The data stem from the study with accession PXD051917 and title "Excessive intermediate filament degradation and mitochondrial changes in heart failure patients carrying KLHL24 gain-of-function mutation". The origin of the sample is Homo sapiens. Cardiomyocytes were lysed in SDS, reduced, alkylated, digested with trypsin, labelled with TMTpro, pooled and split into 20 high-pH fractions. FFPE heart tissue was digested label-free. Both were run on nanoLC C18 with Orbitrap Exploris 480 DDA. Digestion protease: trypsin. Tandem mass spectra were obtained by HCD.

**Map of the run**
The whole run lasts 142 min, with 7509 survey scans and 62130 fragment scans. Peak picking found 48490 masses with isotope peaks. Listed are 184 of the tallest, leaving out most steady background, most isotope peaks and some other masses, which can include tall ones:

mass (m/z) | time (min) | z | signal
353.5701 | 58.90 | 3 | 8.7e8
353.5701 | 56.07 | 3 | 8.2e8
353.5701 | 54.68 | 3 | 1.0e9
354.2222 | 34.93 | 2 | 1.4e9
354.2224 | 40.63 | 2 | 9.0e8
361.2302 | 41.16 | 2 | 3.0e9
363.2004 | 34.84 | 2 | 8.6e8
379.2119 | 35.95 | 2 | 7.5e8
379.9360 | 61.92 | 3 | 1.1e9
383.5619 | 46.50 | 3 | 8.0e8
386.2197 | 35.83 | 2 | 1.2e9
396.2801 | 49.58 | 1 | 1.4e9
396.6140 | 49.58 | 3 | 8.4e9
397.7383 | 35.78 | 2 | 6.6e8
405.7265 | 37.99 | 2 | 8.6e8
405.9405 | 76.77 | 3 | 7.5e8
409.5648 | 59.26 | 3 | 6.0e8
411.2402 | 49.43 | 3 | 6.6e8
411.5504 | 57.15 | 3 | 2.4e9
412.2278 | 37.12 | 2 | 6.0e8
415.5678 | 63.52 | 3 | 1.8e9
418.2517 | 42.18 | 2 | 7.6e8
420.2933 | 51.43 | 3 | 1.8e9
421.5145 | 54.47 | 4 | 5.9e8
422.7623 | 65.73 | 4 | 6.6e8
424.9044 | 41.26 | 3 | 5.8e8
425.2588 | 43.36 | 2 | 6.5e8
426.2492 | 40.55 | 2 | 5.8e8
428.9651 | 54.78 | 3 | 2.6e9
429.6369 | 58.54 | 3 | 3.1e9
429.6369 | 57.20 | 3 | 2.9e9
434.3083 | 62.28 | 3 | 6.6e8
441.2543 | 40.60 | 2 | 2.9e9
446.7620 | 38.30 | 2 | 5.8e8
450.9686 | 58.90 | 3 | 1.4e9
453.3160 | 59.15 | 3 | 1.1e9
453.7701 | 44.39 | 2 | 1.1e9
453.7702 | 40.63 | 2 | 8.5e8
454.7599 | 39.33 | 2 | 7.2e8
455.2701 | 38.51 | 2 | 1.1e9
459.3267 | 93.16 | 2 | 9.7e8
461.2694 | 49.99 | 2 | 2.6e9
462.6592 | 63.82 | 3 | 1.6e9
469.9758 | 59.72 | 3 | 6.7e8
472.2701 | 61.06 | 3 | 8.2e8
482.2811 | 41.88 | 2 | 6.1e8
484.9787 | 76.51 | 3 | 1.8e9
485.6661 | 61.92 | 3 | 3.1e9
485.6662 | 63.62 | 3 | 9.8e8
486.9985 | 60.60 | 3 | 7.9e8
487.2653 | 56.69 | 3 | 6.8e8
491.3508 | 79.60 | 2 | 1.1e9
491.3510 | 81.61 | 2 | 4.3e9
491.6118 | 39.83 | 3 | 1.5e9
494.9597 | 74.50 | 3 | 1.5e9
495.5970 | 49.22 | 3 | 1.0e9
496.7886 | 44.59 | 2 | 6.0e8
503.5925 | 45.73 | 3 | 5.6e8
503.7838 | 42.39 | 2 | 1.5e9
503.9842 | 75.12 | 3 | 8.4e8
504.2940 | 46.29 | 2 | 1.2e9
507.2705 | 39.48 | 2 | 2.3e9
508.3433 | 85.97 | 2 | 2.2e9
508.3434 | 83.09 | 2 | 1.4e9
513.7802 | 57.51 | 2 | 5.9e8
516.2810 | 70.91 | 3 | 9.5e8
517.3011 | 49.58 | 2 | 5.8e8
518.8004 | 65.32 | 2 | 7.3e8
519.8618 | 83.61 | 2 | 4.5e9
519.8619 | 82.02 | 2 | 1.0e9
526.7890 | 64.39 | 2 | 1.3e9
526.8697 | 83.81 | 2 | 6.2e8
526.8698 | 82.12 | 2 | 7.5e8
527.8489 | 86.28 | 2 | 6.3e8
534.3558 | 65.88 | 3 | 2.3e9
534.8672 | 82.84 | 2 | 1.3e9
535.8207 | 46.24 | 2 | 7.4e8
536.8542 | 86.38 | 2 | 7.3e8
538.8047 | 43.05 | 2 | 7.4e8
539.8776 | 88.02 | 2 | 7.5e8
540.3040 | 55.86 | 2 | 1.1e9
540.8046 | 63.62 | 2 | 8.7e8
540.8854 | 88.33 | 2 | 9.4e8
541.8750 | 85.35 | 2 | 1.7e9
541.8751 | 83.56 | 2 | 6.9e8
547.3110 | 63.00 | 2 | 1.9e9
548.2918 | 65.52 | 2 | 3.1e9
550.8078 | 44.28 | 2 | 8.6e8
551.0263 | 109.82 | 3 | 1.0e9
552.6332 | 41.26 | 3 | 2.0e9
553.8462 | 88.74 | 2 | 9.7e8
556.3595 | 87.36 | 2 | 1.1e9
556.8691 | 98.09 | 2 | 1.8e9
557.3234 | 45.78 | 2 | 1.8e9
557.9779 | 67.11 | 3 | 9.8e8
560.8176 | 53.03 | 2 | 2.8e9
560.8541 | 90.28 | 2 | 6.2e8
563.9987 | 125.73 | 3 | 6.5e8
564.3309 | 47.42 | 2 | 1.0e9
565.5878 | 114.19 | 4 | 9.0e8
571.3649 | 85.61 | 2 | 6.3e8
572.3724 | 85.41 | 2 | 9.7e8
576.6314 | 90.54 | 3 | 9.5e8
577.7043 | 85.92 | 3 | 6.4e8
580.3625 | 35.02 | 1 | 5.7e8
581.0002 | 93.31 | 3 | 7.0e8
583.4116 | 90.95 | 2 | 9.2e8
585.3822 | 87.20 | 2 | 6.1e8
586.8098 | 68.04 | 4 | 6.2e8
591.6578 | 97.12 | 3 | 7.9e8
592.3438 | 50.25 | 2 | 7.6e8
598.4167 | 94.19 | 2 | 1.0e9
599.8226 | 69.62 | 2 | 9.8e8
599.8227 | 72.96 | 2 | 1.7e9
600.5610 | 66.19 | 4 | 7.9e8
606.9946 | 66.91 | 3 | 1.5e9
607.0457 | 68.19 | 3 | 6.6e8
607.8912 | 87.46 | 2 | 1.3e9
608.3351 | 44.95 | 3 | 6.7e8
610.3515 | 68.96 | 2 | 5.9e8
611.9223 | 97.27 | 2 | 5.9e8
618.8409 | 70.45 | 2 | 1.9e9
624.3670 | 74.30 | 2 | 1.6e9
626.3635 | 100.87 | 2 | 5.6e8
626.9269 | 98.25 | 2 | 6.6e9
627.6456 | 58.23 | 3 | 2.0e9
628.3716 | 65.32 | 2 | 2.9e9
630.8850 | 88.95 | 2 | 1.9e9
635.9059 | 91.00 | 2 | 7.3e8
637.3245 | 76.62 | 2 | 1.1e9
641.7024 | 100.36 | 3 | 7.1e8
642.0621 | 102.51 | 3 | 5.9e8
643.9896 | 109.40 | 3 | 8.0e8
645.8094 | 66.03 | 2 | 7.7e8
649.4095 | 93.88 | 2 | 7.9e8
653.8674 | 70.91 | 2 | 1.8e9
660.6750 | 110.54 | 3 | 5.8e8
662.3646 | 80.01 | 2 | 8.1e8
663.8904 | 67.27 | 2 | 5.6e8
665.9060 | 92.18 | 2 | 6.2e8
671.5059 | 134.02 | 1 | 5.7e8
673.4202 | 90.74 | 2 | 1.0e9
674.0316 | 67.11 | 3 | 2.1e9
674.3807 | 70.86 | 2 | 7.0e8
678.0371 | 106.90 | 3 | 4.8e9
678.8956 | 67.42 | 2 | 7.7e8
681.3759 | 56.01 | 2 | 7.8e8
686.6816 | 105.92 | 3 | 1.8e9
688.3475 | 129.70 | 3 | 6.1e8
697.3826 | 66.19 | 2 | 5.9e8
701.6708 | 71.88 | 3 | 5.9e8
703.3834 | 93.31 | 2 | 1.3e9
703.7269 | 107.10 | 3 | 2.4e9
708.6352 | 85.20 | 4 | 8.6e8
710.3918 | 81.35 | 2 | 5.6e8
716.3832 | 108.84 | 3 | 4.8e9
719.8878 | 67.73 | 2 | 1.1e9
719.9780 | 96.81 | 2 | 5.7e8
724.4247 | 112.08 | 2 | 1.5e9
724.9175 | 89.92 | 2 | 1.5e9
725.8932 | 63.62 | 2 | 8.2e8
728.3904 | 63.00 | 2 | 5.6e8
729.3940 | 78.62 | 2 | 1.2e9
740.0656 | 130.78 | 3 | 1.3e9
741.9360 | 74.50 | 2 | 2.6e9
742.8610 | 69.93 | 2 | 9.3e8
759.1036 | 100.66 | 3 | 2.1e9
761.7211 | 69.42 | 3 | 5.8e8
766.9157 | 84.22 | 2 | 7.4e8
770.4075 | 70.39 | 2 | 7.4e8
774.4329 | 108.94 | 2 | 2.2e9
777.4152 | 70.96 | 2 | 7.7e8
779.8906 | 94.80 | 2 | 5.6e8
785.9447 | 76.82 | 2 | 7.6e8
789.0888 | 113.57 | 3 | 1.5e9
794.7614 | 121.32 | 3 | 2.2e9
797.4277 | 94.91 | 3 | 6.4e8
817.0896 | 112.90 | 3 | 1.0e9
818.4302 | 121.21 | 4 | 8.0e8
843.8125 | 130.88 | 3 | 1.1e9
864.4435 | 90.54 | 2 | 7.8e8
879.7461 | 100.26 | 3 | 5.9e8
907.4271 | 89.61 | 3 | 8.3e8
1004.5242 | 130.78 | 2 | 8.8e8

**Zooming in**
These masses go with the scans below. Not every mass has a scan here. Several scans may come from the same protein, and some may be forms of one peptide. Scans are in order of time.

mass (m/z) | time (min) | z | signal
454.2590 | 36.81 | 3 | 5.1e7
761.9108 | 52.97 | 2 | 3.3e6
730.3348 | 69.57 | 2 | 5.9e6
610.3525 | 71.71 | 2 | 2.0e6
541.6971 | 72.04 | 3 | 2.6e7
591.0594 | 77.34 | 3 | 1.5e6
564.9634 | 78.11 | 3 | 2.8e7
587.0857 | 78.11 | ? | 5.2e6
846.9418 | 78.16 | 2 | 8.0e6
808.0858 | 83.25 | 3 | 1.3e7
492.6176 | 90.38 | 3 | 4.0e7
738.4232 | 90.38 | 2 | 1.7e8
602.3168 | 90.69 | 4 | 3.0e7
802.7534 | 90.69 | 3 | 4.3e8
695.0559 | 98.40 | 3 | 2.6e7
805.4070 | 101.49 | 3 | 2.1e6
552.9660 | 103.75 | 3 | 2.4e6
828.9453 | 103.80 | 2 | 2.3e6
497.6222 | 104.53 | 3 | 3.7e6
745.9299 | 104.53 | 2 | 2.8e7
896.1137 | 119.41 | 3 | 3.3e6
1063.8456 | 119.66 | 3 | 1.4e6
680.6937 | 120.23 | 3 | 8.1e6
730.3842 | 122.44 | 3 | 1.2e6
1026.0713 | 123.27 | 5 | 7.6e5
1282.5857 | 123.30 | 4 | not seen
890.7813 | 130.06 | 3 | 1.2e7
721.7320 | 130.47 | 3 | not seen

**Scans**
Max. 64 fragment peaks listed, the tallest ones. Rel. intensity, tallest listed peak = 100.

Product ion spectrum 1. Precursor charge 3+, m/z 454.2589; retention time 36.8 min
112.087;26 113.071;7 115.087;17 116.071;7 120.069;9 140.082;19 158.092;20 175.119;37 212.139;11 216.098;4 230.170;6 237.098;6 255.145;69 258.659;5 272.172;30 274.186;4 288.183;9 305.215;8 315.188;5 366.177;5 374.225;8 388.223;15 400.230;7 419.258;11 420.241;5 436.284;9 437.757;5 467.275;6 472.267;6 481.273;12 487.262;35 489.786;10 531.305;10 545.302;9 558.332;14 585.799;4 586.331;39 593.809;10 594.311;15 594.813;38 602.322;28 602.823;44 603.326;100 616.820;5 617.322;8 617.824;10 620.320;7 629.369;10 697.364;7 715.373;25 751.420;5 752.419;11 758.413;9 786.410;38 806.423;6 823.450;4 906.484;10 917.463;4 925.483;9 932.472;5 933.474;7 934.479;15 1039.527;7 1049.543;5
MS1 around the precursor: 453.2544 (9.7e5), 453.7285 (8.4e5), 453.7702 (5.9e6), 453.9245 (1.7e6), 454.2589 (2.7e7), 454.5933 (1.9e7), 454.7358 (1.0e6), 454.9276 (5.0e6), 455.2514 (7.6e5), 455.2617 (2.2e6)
Interpreted peaks:
175.119	y1 +R
272.172	y2 +P
400.230	y3 +Q
487.262	y4 +S
586.331	y5 +V
715.373	y6 +E
786.410	y7 +A
419.258	b1 +[+304.2071]-N
288.183	b2 2+ +R
388.223	b4 2+ +AE
437.757	b5 2+ +V
481.273	b6 2+ +S
545.302	b7 2+ +Q
158.092	y1-NH3
255.145	y2-NH3
697.364	y6-H2O
925.483	y8-NH3
558.332	b2-NH3
629.369	b3-NH3
315.188	b3-NH3 2+
758.413	b4-NH3
472.267	b6-H2O 2+
216.098	int. SQ
112.087	immonium R-NH3
305.215	cleaved tag
Peptide matches:
1. [+304.2071]-NRAEVSQPR | almost certain, 99%

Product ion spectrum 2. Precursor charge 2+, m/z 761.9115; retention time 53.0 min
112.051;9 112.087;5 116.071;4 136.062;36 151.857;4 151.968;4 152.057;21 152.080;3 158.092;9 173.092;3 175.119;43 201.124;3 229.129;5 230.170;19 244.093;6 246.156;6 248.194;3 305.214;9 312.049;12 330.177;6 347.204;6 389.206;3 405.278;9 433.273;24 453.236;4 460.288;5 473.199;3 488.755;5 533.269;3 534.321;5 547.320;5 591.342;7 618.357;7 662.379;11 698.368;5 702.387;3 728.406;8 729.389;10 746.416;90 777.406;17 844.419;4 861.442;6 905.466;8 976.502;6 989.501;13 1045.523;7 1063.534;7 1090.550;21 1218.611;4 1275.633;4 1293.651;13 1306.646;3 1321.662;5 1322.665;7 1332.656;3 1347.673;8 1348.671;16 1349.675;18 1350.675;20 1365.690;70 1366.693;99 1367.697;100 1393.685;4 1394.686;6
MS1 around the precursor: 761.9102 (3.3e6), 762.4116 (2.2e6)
Interpreted peaks:
175.119	y1 +R
246.156	y2 +A
347.204	y3 +T
460.288	y4 +I
547.320	y5 +S
618.357	y6 +A
746.416	y7 +Q
861.442	y8 +D
989.501	y10 +GA
1090.550	y11 +T
433.273	b1 +[+304.2071]-Q
534.321	b2 +T
591.342	b3 +G
662.379	b4 +A
777.406	b5 +D
905.466	b6 +Q
976.502	b7 +A
1063.534	b8 +S
158.092	y1-NH3
229.129	y2-NH3
330.177	y3-NH3
728.406	y7-H2O
729.389	y7-NH3
844.419	y8-NH3
1045.523	b8-H2O
405.278	a1
244.093	int. GAD
112.087	immonium R-NH3
305.214	cleaved tag
Peptide matches:
1. [+304.2071]-QTGADQASITAR | almost certain, 99%

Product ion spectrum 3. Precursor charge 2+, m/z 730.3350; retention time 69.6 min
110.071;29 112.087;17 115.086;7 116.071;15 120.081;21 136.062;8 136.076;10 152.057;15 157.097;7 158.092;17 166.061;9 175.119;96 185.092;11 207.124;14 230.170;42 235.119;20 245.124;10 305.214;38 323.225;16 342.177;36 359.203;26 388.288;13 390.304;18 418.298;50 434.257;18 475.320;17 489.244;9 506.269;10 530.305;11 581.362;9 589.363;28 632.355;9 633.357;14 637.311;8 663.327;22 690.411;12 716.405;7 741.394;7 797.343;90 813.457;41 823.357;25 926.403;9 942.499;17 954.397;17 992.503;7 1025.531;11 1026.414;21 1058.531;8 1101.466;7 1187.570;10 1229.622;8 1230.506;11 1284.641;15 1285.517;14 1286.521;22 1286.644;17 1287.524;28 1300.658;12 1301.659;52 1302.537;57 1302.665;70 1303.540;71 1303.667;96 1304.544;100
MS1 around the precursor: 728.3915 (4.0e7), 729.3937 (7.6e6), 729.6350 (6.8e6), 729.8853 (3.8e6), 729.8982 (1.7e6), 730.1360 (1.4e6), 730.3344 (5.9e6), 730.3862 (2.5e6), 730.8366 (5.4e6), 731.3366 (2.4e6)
Interpreted peaks:
175.119	y1 +R
359.203	y3 +PS
506.269	y4 +F
637.311	y5 +M
797.343	y6 +C[+57.0215]
1026.414	y8 +ND
434.257	b1 +[+304.2071]-E
663.327	b3 +ND
823.357	b4 +C[+57.0215]
954.397	b5 +M
1101.466	b6 +F
158.092	y1-NH3
245.124	y2-NH3
342.177	y3-NH3
489.244	y4-NH3
926.403	a5
112.087	immonium R-NH3
120.081	immonium F
305.214	cleaved tag
Peptide matches:
1. [+304.2071]-ENDC[+57.0215]MFPSR | almost certain, 99%
Apparently also in the isolation window: [+304.2071]-IGNTEDGAPHK[+304.2071]EDEPSVGQVAR [z=4] - b2 475.320, y5 530.305, b3 589.363, b4 690.411, y7 716.405, y8 813.457, y9 942.499

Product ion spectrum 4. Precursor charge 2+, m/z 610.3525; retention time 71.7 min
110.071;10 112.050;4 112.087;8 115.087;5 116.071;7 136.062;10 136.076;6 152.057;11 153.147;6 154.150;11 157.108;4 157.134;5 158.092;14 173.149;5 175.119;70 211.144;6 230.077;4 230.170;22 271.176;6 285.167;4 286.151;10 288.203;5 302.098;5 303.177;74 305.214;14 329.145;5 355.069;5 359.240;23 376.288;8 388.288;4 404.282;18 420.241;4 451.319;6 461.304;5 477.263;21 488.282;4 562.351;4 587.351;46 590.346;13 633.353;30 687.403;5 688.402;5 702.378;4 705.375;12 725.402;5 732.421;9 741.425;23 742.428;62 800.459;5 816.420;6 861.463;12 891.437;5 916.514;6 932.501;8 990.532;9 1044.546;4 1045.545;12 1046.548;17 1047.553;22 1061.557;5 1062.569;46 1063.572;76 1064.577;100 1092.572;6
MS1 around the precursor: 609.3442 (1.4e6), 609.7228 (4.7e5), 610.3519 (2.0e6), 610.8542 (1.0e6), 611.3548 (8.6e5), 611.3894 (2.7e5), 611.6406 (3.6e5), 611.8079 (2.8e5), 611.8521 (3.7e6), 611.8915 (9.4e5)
Interpreted peaks:
175.119	y1 +R
288.203	y2 +I
359.240	y3 +A
488.282	y4 +E
587.351	y5 +V
702.378	y6 +D
816.420	y7 +N
404.282	b1 +[+304.2071]-V
633.353	b3 +ND
732.421	b4 +V
861.463	b5 +E
932.501	b6 +A
157.108	y1-H2O
158.092	y1-NH3
271.176	y2-NH3
376.288	a1
329.145	int. NDV
112.087	immonium R-NH3
305.214	cleaved tag
Peptide matches:
1. [+304.2071]-VNDVEAIR | almost certain, 99%

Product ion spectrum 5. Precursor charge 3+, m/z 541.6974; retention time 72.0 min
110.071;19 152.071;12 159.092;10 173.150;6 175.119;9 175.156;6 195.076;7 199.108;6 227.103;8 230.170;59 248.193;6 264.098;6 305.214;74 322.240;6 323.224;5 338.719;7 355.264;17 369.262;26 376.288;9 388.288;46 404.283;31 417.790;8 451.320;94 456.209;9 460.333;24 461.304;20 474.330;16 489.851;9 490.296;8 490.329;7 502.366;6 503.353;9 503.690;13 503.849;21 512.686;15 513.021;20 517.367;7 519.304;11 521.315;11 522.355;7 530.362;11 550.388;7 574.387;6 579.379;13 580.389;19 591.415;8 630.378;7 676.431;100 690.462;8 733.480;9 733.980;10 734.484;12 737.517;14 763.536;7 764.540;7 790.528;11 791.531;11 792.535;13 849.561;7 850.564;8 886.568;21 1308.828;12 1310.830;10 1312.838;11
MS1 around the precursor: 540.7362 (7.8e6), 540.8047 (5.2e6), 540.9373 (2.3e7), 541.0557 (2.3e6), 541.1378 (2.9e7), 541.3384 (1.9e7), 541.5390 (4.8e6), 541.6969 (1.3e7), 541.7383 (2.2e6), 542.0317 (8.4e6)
Interpreted peaks:
451.320	y1 +K[+304.2071]
522.355	y2 +A
579.379	y3 +G
676.431	y4 +P
338.719	y4 2+
886.568	y6 +PI
737.517	b1 +[+304.2071]-K[+304.2071]
369.262	b1 2+
417.790	b2 2+ +P
474.330	b3 2+ +I
305.214	cleaved tag
Peptide matches:
1. [+304.2071]-K[+304.2071]PIPGAK[+304.2071] | almost certain, 99%

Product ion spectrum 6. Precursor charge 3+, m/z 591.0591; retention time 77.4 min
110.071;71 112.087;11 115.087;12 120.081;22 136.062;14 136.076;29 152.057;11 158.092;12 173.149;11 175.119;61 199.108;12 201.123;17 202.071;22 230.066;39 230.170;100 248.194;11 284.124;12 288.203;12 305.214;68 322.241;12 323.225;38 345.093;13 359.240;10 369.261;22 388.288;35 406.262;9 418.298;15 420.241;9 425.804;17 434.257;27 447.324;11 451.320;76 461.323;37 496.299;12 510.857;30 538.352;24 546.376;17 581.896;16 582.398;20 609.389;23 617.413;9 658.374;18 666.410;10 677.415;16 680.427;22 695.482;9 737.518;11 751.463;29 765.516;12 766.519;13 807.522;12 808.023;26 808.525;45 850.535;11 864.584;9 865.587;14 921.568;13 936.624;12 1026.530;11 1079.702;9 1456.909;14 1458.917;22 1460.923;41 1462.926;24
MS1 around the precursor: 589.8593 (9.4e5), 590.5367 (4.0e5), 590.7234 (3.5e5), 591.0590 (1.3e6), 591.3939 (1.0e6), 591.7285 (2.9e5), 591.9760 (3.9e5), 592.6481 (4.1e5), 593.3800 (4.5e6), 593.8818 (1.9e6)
Interpreted peaks:
451.320	y1 +K[+304.2071]
538.352	y2 +S
609.389	y3 +A
680.427	y4 +A
751.463	y5 +A
850.535	y6 +V
921.568	y7 +A
737.518	b1 +[+304.2071]-K[+304.2071]
369.261	b1 2+
425.804	b2 2+ +I
461.323	b3 2+ +A
510.857	b4 2+ +V
546.376	b5 2+ +A
581.896	b6 2+ +A
617.413	b7 2+ +A
305.214	cleaved tag
582.398	b6 2+ M+1
Peptide matches:
1. [+304.2071]-K[+304.2071]IAVAAASK[+304.2071] | almost certain, 99%

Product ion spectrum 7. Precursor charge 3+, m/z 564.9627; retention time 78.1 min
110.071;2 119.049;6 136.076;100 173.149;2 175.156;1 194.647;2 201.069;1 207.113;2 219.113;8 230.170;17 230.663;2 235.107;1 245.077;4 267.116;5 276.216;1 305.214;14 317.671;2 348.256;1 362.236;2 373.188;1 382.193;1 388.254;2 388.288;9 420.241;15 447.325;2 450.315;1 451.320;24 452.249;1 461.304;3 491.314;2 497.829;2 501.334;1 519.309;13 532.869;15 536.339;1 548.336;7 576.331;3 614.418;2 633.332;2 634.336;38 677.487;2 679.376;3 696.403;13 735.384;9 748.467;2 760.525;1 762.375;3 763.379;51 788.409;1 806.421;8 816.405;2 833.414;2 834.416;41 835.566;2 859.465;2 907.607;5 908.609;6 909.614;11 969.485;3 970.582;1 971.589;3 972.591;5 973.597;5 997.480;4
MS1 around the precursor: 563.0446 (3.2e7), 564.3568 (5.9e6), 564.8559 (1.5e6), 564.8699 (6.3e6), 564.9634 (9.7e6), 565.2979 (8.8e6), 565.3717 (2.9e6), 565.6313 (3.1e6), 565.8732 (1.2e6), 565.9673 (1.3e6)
Interpreted peaks:
451.320	y1 +K[+304.2071]
696.403	y3 +MN
859.465	y4 +Y
420.241	b1 +[+304.2071]-D
519.309	b2 +V
634.336	b3 +D
763.379	b4 +E
834.416	b5 +A
997.480	b6 +Y
548.336	y2-NH3
679.376	y3-NH3
816.405	b5-H2O
491.314	a2
735.384	a4
806.421	a5
969.485	a6
207.113	int. AY-CO
235.107	int. AY
245.077	int. DE
136.076	immonium Y
305.214	cleaved tag
Peptide matches:
1. [+304.2071]-DVDEAYMNK[+304.2071] | almost certain, 99%

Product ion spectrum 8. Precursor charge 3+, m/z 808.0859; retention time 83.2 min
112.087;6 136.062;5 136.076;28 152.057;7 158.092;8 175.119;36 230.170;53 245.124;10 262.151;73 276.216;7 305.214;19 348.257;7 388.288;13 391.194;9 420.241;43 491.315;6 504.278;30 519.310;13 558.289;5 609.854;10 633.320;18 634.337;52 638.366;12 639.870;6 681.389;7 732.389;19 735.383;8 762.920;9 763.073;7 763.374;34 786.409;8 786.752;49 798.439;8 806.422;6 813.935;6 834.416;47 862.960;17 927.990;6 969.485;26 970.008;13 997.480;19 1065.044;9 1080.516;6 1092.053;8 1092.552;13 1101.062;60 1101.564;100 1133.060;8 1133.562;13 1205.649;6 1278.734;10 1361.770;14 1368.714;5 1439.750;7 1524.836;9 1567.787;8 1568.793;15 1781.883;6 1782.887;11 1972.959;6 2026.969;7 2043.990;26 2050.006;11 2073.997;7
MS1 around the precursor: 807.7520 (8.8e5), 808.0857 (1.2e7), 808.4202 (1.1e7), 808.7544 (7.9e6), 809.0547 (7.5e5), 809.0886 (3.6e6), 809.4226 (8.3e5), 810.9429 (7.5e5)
Against scan 7, the neutral mass is about 729.37 Da heavier. The peaks in common include scan 7's b1, b2, b3, b4, b5 and b6.
Interpreted peaks:
175.119	y1 +R
262.151	y2 +S
391.194	y3 +E
504.278	y4 +L
633.320	y5 +E
732.389	y6 +V
1278.734	y8 +NK[+304.2071]
639.870	y8 2+
420.241	b1 +[+304.2071]-D
519.310	b2 +V
634.337	b3 +D
763.374	b4 +E
834.416	b5 +A
997.480	b6 +Y
158.092	y1-NH3
245.124	y2-NH3
1361.770	y9-CH4SO
1524.836	y10-CH4SO
786.409	y10-NH3 2+
1080.516	b7-CH4SO
491.315	a2
735.383	a4
806.422	a5
969.485	a6
786.752	p-CH4SO 3+
112.087	immonium R-NH3
136.076	immonium Y
305.214	cleaved tag
Peptide matches:
1. [+304.2071]-DVDEAYM[+15.9949]NK[+304.2071]VELESR | almost certain, 99%

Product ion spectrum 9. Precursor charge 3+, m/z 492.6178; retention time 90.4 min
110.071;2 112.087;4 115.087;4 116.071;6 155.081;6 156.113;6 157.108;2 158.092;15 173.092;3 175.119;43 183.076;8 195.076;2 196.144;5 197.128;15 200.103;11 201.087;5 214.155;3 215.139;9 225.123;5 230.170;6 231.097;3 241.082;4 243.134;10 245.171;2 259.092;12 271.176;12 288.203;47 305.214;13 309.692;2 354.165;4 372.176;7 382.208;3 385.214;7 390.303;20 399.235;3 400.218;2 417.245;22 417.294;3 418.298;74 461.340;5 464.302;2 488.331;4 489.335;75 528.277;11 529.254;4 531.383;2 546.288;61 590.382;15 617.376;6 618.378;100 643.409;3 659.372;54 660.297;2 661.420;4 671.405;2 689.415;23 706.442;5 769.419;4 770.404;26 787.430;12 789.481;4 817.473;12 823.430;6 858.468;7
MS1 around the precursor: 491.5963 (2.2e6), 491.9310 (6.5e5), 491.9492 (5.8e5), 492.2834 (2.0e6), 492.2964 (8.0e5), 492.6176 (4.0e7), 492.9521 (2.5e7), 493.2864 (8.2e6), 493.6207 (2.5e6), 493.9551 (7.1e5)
Interpreted peaks:
175.119	y1 +R
288.203	y2 +L
417.245	y3 +E
546.288	y4 +E
659.372	y5 +I
787.430	y6 +Q
858.468	y7 +A
418.298	b1 +[+304.2071]-L
489.335	b2 +A
618.378	b3 +E
689.415	b4 +A
817.473	b5 +Q
157.108	y1-H2O
158.092	y1-NH3
271.176	y2-NH3
399.235	y3-H2O
400.218	y3-NH3
528.277	y4-H2O
769.419	y6-H2O
770.404	y6-NH3
385.214	y6-H2O 2+
671.405	b4-H2O
390.303	a1
461.340	a2
590.382	a3
661.420	a4
789.481	a5
173.092	int. AE-CO
183.076	int. AE-H2O
200.103	int. AQ
201.087	int. AE
215.139	int. IE-CO
225.123	int. IE-H2O
231.097	int. EE-CO
241.082	int. EE-H2O
243.134	int. IE
259.092	int. EE
354.165	int. IEE-H2O
372.176	int. IEE
112.087	immonium R-NH3
305.214	cleaved tag
Peptide matches:
1. [+304.2071]-LAEAQIEELR | almost certain, 99%

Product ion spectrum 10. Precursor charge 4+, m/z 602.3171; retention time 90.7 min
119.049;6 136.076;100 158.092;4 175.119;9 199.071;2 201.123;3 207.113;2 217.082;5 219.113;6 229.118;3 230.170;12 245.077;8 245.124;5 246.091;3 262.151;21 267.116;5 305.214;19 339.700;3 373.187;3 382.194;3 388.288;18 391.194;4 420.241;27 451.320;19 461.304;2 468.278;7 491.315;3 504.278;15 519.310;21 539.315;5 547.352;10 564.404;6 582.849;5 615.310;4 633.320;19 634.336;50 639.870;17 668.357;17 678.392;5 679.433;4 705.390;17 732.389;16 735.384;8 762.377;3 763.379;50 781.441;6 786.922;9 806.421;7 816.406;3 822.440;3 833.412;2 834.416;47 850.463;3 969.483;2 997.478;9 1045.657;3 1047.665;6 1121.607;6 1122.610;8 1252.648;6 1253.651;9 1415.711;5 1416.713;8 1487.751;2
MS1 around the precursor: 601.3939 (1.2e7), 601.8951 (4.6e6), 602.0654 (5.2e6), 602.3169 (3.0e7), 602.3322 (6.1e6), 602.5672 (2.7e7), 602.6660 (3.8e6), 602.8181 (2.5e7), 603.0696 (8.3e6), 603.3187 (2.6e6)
Compared with scan 8, this peptide measures about 16.00 Da lighter. Shared peaks include scan 8's b6, y1, y2, y3, y4, y5, y6 and y8 2+.
Interpreted peaks:
175.119	y1 +R
262.151	y2 +S
391.194	y3 +E
504.278	y4 +L
633.320	y5 +E
732.389	y6 +V
582.849	y7 2+ +K[+304.2071]
639.870	y8 2+ +N
705.390	y9 2+ +M
786.922	y10 2+ +Y
822.440	y11 2+ +A
420.241	b1 +[+304.2071]-D
519.310	b2 +V
634.336	b3 +D
763.379	b4 +E
834.416	b5 +A
997.478	b6 +Y
158.092	y1-NH3
245.124	y2-NH3
373.187	y3-H2O
615.310	y5-H2O
816.406	b5-H2O
491.315	a2
735.384	a4
806.421	a5
969.483	a6
199.071	int. ES-H2O
201.123	int. VE-CO
217.082	int. ES
229.118	int. VE
245.077	int. DE
246.091	int. MN
547.352	int. NK[+304.2071]
678.392	int. MNK[+304.2071]
136.076	immonium Y
305.214	cleaved tag
Peptide matches:
1. [+304.2071]-DVDEAYMNK[+304.2071]VELESR | almost certain, 99%

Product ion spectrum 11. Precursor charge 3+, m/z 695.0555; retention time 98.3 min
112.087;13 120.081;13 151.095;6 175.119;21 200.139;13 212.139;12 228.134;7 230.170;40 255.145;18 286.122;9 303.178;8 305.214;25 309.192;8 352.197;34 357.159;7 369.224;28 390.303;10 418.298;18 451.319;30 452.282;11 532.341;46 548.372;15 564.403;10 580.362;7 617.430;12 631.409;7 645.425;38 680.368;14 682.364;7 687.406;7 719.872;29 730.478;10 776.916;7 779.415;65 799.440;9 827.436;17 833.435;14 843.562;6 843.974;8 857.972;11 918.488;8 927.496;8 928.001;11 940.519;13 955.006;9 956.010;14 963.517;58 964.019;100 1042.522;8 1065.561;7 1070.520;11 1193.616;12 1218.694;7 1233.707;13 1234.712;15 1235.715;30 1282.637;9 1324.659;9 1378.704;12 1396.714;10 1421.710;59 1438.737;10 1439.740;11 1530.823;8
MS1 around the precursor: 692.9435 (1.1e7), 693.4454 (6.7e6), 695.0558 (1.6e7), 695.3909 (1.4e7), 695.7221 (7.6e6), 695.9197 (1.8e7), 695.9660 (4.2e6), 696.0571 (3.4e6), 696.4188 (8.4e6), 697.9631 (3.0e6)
Interpreted peaks:
175.119	y1 +R
369.224	y3 +PP
682.364	y7
779.415	y8 +P
1438.737	y14
719.872	y14 2+
833.435	y16 2+ +NI
418.298	b1 +[+304.2071]-I
532.341	b2 +N
645.425	b3 +I
857.972	b14 2+
255.145	y2-NH3
352.197	y3-NH3
918.488	y9-NH3
1065.561	y10-NH3
1193.616	y12-NH3
1324.659	y13-NH3
1421.710	y14-NH3
390.303	a1
617.430	a3
200.139	int. NI-CO
228.134	int. NI
286.122	int. PMG
357.159	int. PMGA
112.087	immonium R-NH3
120.081	immonium F
305.214	cleaved tag
1439.740	y14 M+1
Peptide matches:
1. [+304.2071]-INIPMGAFRPGAGQPPR | highly likely, 90%

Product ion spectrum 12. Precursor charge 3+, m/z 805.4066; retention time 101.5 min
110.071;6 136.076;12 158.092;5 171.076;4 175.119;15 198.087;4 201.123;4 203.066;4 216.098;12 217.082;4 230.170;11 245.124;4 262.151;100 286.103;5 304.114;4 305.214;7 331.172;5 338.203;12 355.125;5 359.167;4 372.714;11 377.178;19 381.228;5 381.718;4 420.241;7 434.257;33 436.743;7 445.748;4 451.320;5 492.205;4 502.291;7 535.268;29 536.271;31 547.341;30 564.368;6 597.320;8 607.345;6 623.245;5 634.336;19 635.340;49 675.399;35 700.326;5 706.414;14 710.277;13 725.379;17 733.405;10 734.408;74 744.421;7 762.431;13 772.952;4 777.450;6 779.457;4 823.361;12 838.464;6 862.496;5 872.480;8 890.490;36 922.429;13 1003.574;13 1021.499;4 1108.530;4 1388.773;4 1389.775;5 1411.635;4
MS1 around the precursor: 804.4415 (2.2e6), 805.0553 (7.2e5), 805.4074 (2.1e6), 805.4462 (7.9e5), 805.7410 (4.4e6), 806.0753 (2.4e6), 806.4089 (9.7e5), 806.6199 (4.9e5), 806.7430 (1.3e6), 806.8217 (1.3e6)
Interpreted peaks:
175.119	y1 +R
262.151	y2 +S
377.178	y3 +N[+0.9840]
492.205	y4 +D
623.245	y5 +M
710.277	y6 +S
823.361	y7 +L
922.429	y8 +V
1021.499	y9 +V
1108.530	y10 +S
1411.635	y13 +SDT
434.257	b1 +[+304.2071]-E
547.341	b2 +L
675.399	b3 +Q
762.431	b4 +S
890.490	b5 +Q
1003.574	b6 +I
158.092	y1-NH3
245.124	y2-NH3
359.167	y3-H2O
744.421	b4-H2O
872.480	b5-H2O
862.496	a5
198.087	int. QS-H2O
201.123	int. IS
203.066	int. SD
216.098	int. QS
217.082	int. DT
286.103	int. SDT-H2O
304.114	int. SDT
305.214	cleaved tag
Peptide matches:
1. [+304.2071]-ELQSQISDTSVVLSMDN[+0.9840]SR | almost certain, 99%

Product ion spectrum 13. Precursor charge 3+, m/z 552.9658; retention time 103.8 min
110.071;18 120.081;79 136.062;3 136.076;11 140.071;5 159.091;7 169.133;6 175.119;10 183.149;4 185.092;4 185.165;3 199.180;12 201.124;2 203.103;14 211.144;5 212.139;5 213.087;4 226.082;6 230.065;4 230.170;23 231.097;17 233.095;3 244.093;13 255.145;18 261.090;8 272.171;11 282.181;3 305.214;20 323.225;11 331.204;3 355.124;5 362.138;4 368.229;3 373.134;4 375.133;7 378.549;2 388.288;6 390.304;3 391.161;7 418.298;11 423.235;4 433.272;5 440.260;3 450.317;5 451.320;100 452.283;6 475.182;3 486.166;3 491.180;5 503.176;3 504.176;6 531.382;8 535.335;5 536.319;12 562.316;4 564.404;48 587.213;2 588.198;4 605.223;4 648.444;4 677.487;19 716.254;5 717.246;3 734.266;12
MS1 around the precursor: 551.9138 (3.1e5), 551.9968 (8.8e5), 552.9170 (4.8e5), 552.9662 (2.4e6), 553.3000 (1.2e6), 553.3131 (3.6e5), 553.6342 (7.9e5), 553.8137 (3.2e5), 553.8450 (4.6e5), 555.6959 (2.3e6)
Interpreted peaks:
451.320	y1 +K[+304.2071]
564.404	y2 +I
677.487	y3 +L
231.097	b2 +TE
362.138	b3 +M
491.180	b4 +E
605.223	b5 +N
734.266	b6 +E
213.087	b2-H2O
587.213	b5-H2O
588.198	b5-NH3
716.254	b6-H2O
717.246	b6-NH3
203.103	a2
226.082	int. EN-H2O
233.095	int. EM-CO
244.093	int. EN
261.090	int. EM
355.124	int. ENE-H2O
373.134	int. ENE
375.133	int. MEN
391.161	int. NEF
504.176	int. EMEN
120.081	immonium F
305.214	cleaved tag
Peptide matches:
1. TEMENEFVLIK[+304.2071] | almost certain, 99%

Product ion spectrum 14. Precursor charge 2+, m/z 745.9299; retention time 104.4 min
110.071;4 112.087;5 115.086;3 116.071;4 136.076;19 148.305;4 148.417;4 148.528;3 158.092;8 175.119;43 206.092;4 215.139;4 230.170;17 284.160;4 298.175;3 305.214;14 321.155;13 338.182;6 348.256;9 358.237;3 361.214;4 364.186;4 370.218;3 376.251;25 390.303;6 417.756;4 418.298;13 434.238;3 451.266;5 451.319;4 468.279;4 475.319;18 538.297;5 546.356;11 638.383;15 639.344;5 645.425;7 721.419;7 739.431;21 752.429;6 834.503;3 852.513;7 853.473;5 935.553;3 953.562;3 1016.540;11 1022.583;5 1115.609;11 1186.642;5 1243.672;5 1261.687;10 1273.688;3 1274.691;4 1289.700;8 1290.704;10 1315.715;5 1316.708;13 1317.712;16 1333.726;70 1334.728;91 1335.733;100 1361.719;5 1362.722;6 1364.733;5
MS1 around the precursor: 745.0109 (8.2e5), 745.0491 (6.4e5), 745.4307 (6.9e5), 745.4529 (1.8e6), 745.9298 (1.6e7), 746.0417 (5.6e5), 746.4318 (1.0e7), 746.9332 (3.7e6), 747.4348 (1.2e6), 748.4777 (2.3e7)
Interpreted peaks:
175.119	y1 +R
338.182	y2 +Y
451.266	y3 +L
538.297	y4 +S
639.344	y5 +T
752.429	y6 +L
853.473	y7 +T
1016.540	y8 +Y
1115.609	y9 +V
376.251	b1 +[+304.2071]-A
475.319	b2 +V
638.383	b3 +Y
739.431	b4 +T
852.513	b5 +L
953.562	b6 +T
158.092	y1-NH3
321.155	y2-NH3
434.238	y3-NH3
721.419	b4-H2O
834.503	b5-H2O
935.553	b6-H2O
1022.583	b7-H2O
348.256	a1
364.186	int. VYT
112.087	immonium R-NH3
136.076	immonium Y
305.214	cleaved tag
Peptide matches:
1. [+304.2071]-AVYTLTSLYR | almost certain, 99%

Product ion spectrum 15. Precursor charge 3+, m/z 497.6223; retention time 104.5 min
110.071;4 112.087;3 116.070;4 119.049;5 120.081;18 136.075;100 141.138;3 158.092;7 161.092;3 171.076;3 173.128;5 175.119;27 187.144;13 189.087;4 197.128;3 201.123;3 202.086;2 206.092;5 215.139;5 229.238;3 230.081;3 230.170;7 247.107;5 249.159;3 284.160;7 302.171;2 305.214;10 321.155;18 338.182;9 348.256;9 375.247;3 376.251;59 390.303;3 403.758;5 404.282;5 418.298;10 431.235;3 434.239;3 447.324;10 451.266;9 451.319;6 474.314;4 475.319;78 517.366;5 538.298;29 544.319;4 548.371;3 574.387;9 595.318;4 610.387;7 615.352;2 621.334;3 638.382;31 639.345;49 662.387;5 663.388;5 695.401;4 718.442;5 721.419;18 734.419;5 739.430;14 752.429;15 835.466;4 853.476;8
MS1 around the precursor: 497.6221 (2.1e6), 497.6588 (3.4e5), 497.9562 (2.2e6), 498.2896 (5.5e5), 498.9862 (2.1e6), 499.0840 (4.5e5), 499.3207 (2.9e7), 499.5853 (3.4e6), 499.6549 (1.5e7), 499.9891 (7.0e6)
Same neutral mass as scan 14, in a different charge state and at about the same time. The peaks in common include scan 14's b4, y1, y2, y3, y4, y5, y6 and y7.
Interpreted peaks:
175.119	y1 +R
338.182	y2 +Y
451.266	y3 +L
538.298	y4 +S
639.345	y5 +T
752.429	y6 +L
853.476	y7 +T
376.251	b1 +[+304.2071]-A
475.319	b2 +V
638.382	b3 +Y
739.430	b4 +T
158.092	y1-NH3
321.155	y2-NH3
434.239	y3-NH3
621.334	y5-H2O
734.419	y6-H2O
835.466	y7-H2O
721.419	b4-H2O
348.256	a1
447.324	a2
610.387	a3
161.092	int. TS-CO
171.076	int. TS-H2O
173.128	int. SL-CO
187.144	int. TL-CO
189.087	int. TS
197.128	int. TL-H2O
201.123	int. SL
215.139	int. TL
284.160	int. LTS-H2O
302.171	int. LTS
112.087	immonium R-NH3
136.075	immonium Y
305.214	cleaved tag
Peptide matches:
1. [+304.2071]-AVYTLTSLYR | almost certain, 99%
Apparently also in the isolation window: [+304.2071]-IVGLSTALANAR [z=3] - y4 431.235, b2 517.366, y5 544.319, b3 574.387, y6 615.352

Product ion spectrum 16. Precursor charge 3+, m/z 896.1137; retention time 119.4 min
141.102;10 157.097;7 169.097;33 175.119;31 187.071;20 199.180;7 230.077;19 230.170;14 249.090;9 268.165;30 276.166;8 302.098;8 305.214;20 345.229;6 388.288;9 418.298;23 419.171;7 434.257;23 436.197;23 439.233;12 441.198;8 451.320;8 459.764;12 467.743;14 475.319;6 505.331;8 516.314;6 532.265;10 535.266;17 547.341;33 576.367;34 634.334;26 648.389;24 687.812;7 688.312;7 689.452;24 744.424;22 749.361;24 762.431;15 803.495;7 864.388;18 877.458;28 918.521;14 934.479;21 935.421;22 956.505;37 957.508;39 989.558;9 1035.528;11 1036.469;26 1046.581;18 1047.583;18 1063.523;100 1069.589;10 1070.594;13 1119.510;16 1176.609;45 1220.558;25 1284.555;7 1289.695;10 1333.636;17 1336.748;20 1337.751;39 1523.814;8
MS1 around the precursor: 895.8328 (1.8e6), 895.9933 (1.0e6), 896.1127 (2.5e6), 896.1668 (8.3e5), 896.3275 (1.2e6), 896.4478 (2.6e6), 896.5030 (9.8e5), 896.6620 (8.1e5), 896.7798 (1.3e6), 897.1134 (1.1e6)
Interpreted peaks:
175.119	y1 +R
276.166	y2 +T
436.197	y3 +C[+57.0215]
535.266	y4 +V
634.334	y5 +V
749.361	y6 +D
864.388	y7 +D
935.421	y8 +A
1036.469	y9 +T
1284.555	y11 +TM[+15.9949]
434.257	b1 +[+304.2071]-E
547.341	b2 +L
648.389	b3 +T
762.431	b4 +N
877.458	b5 +D
934.479	b6 +G
1063.523	b7 +E
1176.609	b8 +L
1289.695	b9 +I
419.171	y3-NH3
1119.510	y10-CH4SO
1220.558	y11-CH4SO
1333.636	y12-CH4SO
744.424	b4-H2O
1035.528	a7
187.071	int. GE
230.077	int. ND
249.090	int. TM[+15.9949]
302.098	int. DGE
305.214	cleaved tag
Peptide matches:
1. [+304.2071]-ELTNDGELILTM[+15.9949]TADDVVC[+57.0215]TR | almost certain, 99%

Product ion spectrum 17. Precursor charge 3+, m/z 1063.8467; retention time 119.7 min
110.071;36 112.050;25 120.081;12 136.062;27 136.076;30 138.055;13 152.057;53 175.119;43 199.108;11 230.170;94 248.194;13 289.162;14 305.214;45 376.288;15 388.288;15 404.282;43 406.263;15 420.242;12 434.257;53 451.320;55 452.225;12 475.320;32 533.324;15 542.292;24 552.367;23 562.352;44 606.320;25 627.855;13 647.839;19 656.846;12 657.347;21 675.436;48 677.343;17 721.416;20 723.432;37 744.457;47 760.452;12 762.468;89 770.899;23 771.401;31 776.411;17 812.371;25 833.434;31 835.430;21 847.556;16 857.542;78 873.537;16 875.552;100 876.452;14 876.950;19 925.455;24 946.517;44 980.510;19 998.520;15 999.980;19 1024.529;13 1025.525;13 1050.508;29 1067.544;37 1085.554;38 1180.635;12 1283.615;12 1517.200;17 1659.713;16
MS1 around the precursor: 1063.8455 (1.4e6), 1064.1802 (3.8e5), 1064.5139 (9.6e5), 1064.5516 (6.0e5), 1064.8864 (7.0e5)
Interpreted peaks:
175.119	y1 +R
289.162	y2 +N
452.225	y3 +Y
812.371	y6 +SC[+57.0215]L
925.455	y7 +L
1024.529	y8 +V
434.257	b1 +[+304.2071]-E
533.324	b2 +V
627.855	b5 2+ +C[+57.0215]EK[+304.2071]
406.263	a1
120.081	immonium F
136.076	immonium Y
305.214	cleaved tag
1025.525	y8 M+1
Peptide matches:
1. [+304.2071]-EVC[+57.0215]EK[+304.2071]FEC[+57.0215]SEEEVLSC[+57.0215]LYNR via the M+1 peak | highly likely, 90%

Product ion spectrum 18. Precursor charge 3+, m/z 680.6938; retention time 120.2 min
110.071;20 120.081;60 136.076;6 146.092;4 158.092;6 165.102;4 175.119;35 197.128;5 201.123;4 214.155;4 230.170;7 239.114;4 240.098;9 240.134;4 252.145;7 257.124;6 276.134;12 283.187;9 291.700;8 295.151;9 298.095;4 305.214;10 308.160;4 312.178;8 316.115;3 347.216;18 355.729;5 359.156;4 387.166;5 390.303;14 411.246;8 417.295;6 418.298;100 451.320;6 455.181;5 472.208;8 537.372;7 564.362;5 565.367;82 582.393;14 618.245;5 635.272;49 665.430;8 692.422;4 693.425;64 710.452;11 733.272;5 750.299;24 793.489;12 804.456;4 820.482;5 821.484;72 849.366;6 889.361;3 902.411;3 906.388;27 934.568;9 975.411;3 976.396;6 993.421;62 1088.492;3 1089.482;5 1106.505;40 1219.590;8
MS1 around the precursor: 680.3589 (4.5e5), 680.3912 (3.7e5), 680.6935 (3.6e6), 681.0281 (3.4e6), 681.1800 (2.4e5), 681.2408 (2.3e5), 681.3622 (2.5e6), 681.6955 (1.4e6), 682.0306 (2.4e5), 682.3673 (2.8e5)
Interpreted peaks:
175.119	y1 +R
312.178	y2 +H
472.208	y3 +C[+57.0215]
635.272	y4 +Y
750.299	y5 +D
849.366	y6 +V
906.388	y7 +G
993.421	y8 +S
1106.505	y9 +L
1219.590	y10 +I
418.298	b1 +[+304.2071]-L
565.367	b2 +F
693.425	b3 +Q
821.484	b4 +Q
934.568	b5 +I
158.092	y1-NH3
295.151	y2-NH3
455.181	y3-NH3
618.245	y4-NH3
733.272	y5-NH3
889.361	y7-NH3
975.411	y8-H2O
976.396	y8-NH3
1088.492	y9-H2O
1089.482	y9-NH3
804.456	b4-NH3
390.303	a1
537.372	a2
665.430	a3
793.489	a4
201.123	int. LS
257.124	int. QQ
276.134	int. FQ
298.095	int. C[+57.0215]H
359.156	int. SGVD
110.071	immonium H
120.081	immonium F
136.076	immonium Y
305.214	cleaved tag
Peptide matches:
1. [+304.2071]-LFQQILSGVDYC[+57.0215]HR | almost certain, 99%

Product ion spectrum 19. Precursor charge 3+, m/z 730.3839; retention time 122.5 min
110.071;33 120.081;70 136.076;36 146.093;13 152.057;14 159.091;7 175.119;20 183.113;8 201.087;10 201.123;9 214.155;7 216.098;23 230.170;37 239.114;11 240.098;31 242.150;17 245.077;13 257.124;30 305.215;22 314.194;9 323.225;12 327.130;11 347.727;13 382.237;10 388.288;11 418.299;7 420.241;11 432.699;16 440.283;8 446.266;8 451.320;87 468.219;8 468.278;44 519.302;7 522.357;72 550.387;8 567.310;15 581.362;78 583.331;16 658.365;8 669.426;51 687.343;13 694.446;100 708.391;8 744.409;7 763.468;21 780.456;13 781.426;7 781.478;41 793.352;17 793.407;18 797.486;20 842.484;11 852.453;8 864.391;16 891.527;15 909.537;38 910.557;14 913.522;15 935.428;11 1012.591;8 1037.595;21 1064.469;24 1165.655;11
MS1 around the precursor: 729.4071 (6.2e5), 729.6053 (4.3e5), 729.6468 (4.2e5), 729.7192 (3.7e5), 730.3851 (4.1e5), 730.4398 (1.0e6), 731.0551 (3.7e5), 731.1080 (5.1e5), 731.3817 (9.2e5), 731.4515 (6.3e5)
Interpreted peaks:
175.119	y1 +R
658.365	y6
842.484	y8 +LA
913.522	y9 +A
1012.591	y10 +V
420.241	b1 +[+304.2071]-N[+0.9840]
793.352	b4 +EED
864.391	b5 +A
935.428	b6 +A
1064.469	b7 +E
305.215	cleaved tag
Peptide matches:
1. [+304.2071]-N[+0.9840]EEDAAELVALAQAVNAR | highly likely, 90%

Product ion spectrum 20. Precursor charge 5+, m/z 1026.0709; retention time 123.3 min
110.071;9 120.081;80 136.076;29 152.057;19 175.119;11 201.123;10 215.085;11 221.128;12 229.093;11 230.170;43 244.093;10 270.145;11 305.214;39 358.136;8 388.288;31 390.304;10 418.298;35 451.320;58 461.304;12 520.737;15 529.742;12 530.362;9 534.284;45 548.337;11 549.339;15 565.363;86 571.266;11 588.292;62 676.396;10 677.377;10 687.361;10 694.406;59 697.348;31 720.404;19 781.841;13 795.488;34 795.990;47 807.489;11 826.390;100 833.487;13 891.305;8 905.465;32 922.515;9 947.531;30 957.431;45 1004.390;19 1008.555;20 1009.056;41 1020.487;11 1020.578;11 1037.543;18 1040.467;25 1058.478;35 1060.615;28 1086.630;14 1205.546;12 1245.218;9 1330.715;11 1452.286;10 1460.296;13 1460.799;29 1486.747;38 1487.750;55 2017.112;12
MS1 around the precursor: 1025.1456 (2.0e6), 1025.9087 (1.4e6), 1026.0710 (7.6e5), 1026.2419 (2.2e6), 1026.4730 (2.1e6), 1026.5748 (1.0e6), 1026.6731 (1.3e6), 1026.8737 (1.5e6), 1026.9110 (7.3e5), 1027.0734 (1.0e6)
Interpreted peaks:
451.320	y1 +K[+304.2071]
565.363	y2 +N
694.406	y3 +E
807.489	y4 +L
922.515	y5 +D
1037.543	y6 +D
534.284	b2 +[+304.2071]-ND
697.348	b3 +Y
826.390	b4 +E
957.431	b5 +M
1058.478	b6 +T
1205.546	b7 +F
548.337	y2-NH3
676.396	y3-H2O
677.377	y3-NH3
1040.467	b6-H2O
201.123	int. TV
229.093	int. NN
244.093	int. NE
358.136	int. NNE
110.071	immonium H
120.081	immonium F
136.076	immonium Y
305.214	cleaved tag
Peptide matches:
1. [+304.2071]-NDYEMTFNNETSVMPC[+57.0215]EDDHHLPTVQFDFTGIDDLENK[+304.2071] | highly likely, 90%

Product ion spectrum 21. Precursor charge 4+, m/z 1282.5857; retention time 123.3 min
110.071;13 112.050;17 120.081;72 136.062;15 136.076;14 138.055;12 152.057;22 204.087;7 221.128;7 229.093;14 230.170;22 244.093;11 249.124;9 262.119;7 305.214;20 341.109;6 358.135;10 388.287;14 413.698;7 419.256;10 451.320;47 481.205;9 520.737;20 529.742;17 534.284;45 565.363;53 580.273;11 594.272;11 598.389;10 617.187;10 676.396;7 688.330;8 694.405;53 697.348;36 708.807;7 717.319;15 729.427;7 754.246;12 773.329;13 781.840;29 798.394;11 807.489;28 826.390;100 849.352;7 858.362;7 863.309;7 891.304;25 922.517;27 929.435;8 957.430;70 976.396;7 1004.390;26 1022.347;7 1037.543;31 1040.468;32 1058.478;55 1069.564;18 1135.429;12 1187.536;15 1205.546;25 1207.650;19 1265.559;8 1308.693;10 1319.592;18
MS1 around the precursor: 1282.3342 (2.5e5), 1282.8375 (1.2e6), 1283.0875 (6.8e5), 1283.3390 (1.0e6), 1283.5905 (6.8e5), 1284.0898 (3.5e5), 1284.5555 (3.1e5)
Interpreted peaks:
451.320	y1 +K[+304.2071]
565.363	y2 +N
694.405	y3 +E
807.489	y4 +L
922.517	y5 +D
1037.543	y6 +D
1207.650	y8 +GI
1308.693	y9 +T
419.256	b1 +[+304.2071]-N
534.284	b2 +D
697.348	b3 +Y
826.390	b4 +E
957.430	b5 +M
1058.478	b6 +T
1205.546	b7 +F
1319.592	b8 +N
676.396	y3-H2O
1040.468	b6-H2O
1187.536	b7-H2O
798.394	a4
929.435	a5
221.128	int. TF-CO
229.093	int. NN
244.093	int. NE
249.124	int. TF
262.119	int. FN
358.135	int. NNE
617.187	int. PC[+57.0215]EDD
688.330	int. PTVQFD
754.246	int. PC[+57.0215]EDDH
110.071	immonium H
120.081	immonium F
136.076	immonium Y
305.214	cleaved tag
Peptide matches:
1. [+304.2071]-NDYEMTFNNETSVMPC[+57.0215]EDDHHLPTVQFDFTGIDDLENK[+304.2071] via the M+1 peak | highly likely, 85%
2. none of these | less likely, 15%

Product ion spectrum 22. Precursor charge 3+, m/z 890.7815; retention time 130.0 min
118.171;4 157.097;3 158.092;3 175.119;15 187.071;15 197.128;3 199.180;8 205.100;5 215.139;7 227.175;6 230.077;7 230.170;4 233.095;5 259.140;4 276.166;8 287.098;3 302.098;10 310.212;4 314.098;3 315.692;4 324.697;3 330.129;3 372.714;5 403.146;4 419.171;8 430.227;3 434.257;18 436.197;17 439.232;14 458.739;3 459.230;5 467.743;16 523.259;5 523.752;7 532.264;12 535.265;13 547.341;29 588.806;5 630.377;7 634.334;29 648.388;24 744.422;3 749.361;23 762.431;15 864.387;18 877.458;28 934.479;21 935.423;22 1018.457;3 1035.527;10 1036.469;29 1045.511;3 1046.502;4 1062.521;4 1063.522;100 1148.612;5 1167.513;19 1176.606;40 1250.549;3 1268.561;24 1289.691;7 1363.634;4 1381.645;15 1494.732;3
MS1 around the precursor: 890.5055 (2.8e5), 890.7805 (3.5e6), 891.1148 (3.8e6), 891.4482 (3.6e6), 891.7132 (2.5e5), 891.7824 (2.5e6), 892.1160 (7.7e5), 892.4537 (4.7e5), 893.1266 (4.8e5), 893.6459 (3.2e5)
Compared with scan 16, the neutral mass is about 16.00 Da lighter. The peaks in common include that scan's y2, y3, y4, y5, y6, y7, y8 and y9. Shifted by that mass: that scan's y11 to 1268.561.
Interpreted peaks:
175.119	y1 +R
276.166	y2 +T
436.197	y3 +C[+57.0215]
535.265	y4 +V
634.334	y5 +V
749.361	y6 +D
864.387	y7 +D
935.423	y8 +A
1036.469	y9 +T
1167.513	y10 +M
1268.561	y11 +T
1381.645	y12 +L
1494.732	y13 +I
434.257	b1 +[+304.2071]-E
547.341	b2 +L
648.388	b3 +T
762.431	b4 +N
877.458	b5 +D
934.479	b6 +G
1063.522	b7 +E
1176.606	b8 +L
1289.691	b9 +I
158.092	y1-NH3
259.140	y2-NH3
419.171	y3-NH3
1018.457	y9-H2O
1250.549	y11-H2O
1363.634	y12-H2O
630.377	b3-H2O
744.422	b4-H2O
1045.511	b7-H2O
1046.502	b7-NH3
1035.527	a7
1148.612	a8
187.071	int. GE
197.128	int. LT-H2O
199.180	int. LI-CO
205.100	int. TM-CO
215.139	int. LT
227.175	int. LI
230.077	int. ND
233.095	int. TM
287.098	int. NDG
302.098	int. DGE
330.129	int. DDV
403.146	int. TADD
Peptide matches:
1. [+304.2071]-ELTNDGELILTMTADDVVC[+57.0215]TR | almost certain, 99%

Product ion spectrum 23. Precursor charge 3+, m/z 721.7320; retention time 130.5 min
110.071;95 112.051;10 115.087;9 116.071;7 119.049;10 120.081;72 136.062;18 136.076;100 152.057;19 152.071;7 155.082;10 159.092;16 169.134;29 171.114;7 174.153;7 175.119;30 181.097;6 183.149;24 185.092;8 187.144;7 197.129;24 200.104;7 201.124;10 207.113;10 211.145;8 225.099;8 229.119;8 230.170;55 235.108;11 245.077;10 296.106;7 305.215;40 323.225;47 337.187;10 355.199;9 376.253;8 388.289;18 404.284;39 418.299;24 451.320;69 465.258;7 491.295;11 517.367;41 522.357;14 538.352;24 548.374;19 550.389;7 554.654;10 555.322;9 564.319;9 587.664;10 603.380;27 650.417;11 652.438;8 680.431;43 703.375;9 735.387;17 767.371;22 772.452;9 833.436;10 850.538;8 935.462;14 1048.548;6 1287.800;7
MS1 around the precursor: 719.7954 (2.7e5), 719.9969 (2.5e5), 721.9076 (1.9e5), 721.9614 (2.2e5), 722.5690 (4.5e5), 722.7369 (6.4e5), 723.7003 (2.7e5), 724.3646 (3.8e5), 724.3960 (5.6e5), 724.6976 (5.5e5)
Interpreted peaks:
451.320	y1 +K[+304.2071]
538.352	y2 +S
772.452	y4 +SF
491.295	b1 +[+304.2071]-W
767.371	b3 +M[+15.9949]E
935.462	b5 +PA
1048.548	b6 +I
703.375	b3-CH4SO
120.081	immonium F
159.092	immonium W
305.215	cleaved tag
Peptide matches:
1. [+304.2071]-WM[+15.9949]EPAIPVFSFSK[+304.2071] | almost certain, 99%

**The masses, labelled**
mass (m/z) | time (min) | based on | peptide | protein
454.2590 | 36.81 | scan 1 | [+304.2071]-NRAEVSQPR | UBA1
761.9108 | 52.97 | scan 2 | [+304.2071]-QTGADQASITAR | DIABLO
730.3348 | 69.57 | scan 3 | [+304.2071]-ENDC[+57.0215]MFPSR | POGLUT1
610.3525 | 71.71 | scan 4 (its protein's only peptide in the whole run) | [+304.2071]-VNDVEAIR | ADCK5 (rests on one peptide)
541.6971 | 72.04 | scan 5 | [+304.2071]-K[+304.2071]PIPGAK[+304.2071] | SMPX
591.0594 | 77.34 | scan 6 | [+304.2071]-K[+304.2071]IAVAAASK[+304.2071] | CRABP2
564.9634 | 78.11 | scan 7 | [+304.2071]-DVDEAYMNK[+304.2071] | KRT8 (or a close relative)
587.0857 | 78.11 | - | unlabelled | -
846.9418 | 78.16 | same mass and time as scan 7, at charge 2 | [+304.2071]-DVDEAYMNK[+304.2071] | KRT8 (or a close relative)
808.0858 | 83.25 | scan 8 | [+304.2071]-DVDEAYM[+15.9949]NK[+304.2071]VELESR | KRT8 (or a close relative)
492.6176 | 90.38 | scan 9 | [+304.2071]-LAEAQIEELR | DIABLO
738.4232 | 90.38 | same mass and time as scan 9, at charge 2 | [+304.2071]-LAEAQIEELR | DIABLO
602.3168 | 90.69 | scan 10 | [+304.2071]-DVDEAYMNK[+304.2071]VELESR | KRT8 (or a close relative)
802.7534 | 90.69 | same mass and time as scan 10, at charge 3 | [+304.2071]-DVDEAYMNK[+304.2071]VELESR | KRT8 (or a close relative)
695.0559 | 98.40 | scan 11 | [+304.2071]-INIPMGAFRPGAGQPPR | SMPX
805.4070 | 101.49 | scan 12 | [+304.2071]-ELQSQISDTSVVLSMDN[+0.9840]SR | KRT8 (or a close relative)
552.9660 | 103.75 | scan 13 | TEMENEFVLIK[+304.2071] | KRT8 (or a close relative)
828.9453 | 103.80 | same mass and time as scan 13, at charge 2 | TEMENEFVLIK[+304.2071] | KRT8 (or a close relative)
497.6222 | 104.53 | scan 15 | [+304.2071]-AVYTLTSLYR | DIABLO
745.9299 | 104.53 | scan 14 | [+304.2071]-AVYTLTSLYR | DIABLO
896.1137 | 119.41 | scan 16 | [+304.2071]-ELTNDGELILTM[+15.9949]TADDVVC[+57.0215]TR | CRABP2
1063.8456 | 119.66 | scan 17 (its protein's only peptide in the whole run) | [+304.2071]-EVC[+57.0215]EK[+304.2071]FEC[+57.0215]SEEEVLSC[+57.0215]LYNR via the M+1 peak | PRKAA1 (rests on one peptide)
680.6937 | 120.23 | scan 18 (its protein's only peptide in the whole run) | [+304.2071]-LFQQILSGVDYC[+57.0215]HR | PRKAA1 (rests on one peptide)
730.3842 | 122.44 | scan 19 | [+304.2071]-N[+0.9840]EEDAAELVALAQAVNAR | UBA1
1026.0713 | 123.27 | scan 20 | [+304.2071]-NDYEMTFNNETSVMPC[+57.0215]EDDHHLPTVQFDFTGIDDLENK[+304.2071] | RPA1
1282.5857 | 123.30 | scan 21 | [+304.2071]-NDYEMTFNNETSVMPC[+57.0215]EDDHHLPTVQFDFTGIDDLENK[+304.2071] via the M+1 peak | RPA1
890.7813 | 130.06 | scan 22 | [+304.2071]-ELTNDGELILTMTADDVVC[+57.0215]TR | CRABP2
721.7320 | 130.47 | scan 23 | [+304.2071]-WM[+15.9949]EPAIPVFSFSK[+304.2071] | POGLUT1

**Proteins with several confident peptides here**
- Scans 1 and 19: 2 peptides of Ubiquitin-like modifier-activating enzyme 1 (UBA1, P22314). These scans cover residues 126-134 and 351-368 of its 1058 residues.
- Scans 2, 9, 14 and 15: 3 peptides of Diablo IAP-binding mitochondrial protein (DIABLO, Q9NR28). These scans cover residues 106-115, 173-184 and 208-217 of its 239 residues.
- Scans 3 and 23: 2 peptides of Protein O-glucosyltransferase 1 (POGLUT1, Q8NBL1). These scans cover residues 99-107 and 140-152 of its 392 residues.
- Scans 5 and 11: 2 peptides of Small muscular protein (SMPX, Q9UHP9). These scans cover residues 18-34 and 55-61 of its 88 residues.
- Scans 6, 16 and 22: 2 peptides of Cellular retinoic acid-binding protein 2 (CRABP2, P29373). These scans cover residues 31-39 and 113-133 of its 138 residues.
- Scans 7, 8, 10, 12 and 13: 4 peptides of Keratin, type II cytoskeletal 8 (KRT8, P05787). These scans cover residues 187-197, 199-213 and 234-252 of its 483 residues. 1 of the peptides could also come from a close relative.
- Scans 17 and 18: 2 peptides of 5'-AMP-activated protein kinase catalytic subunit alpha-1 (PRKAA1, Q13131). These scans cover residues 130-143 and 306-325 of its 559 residues.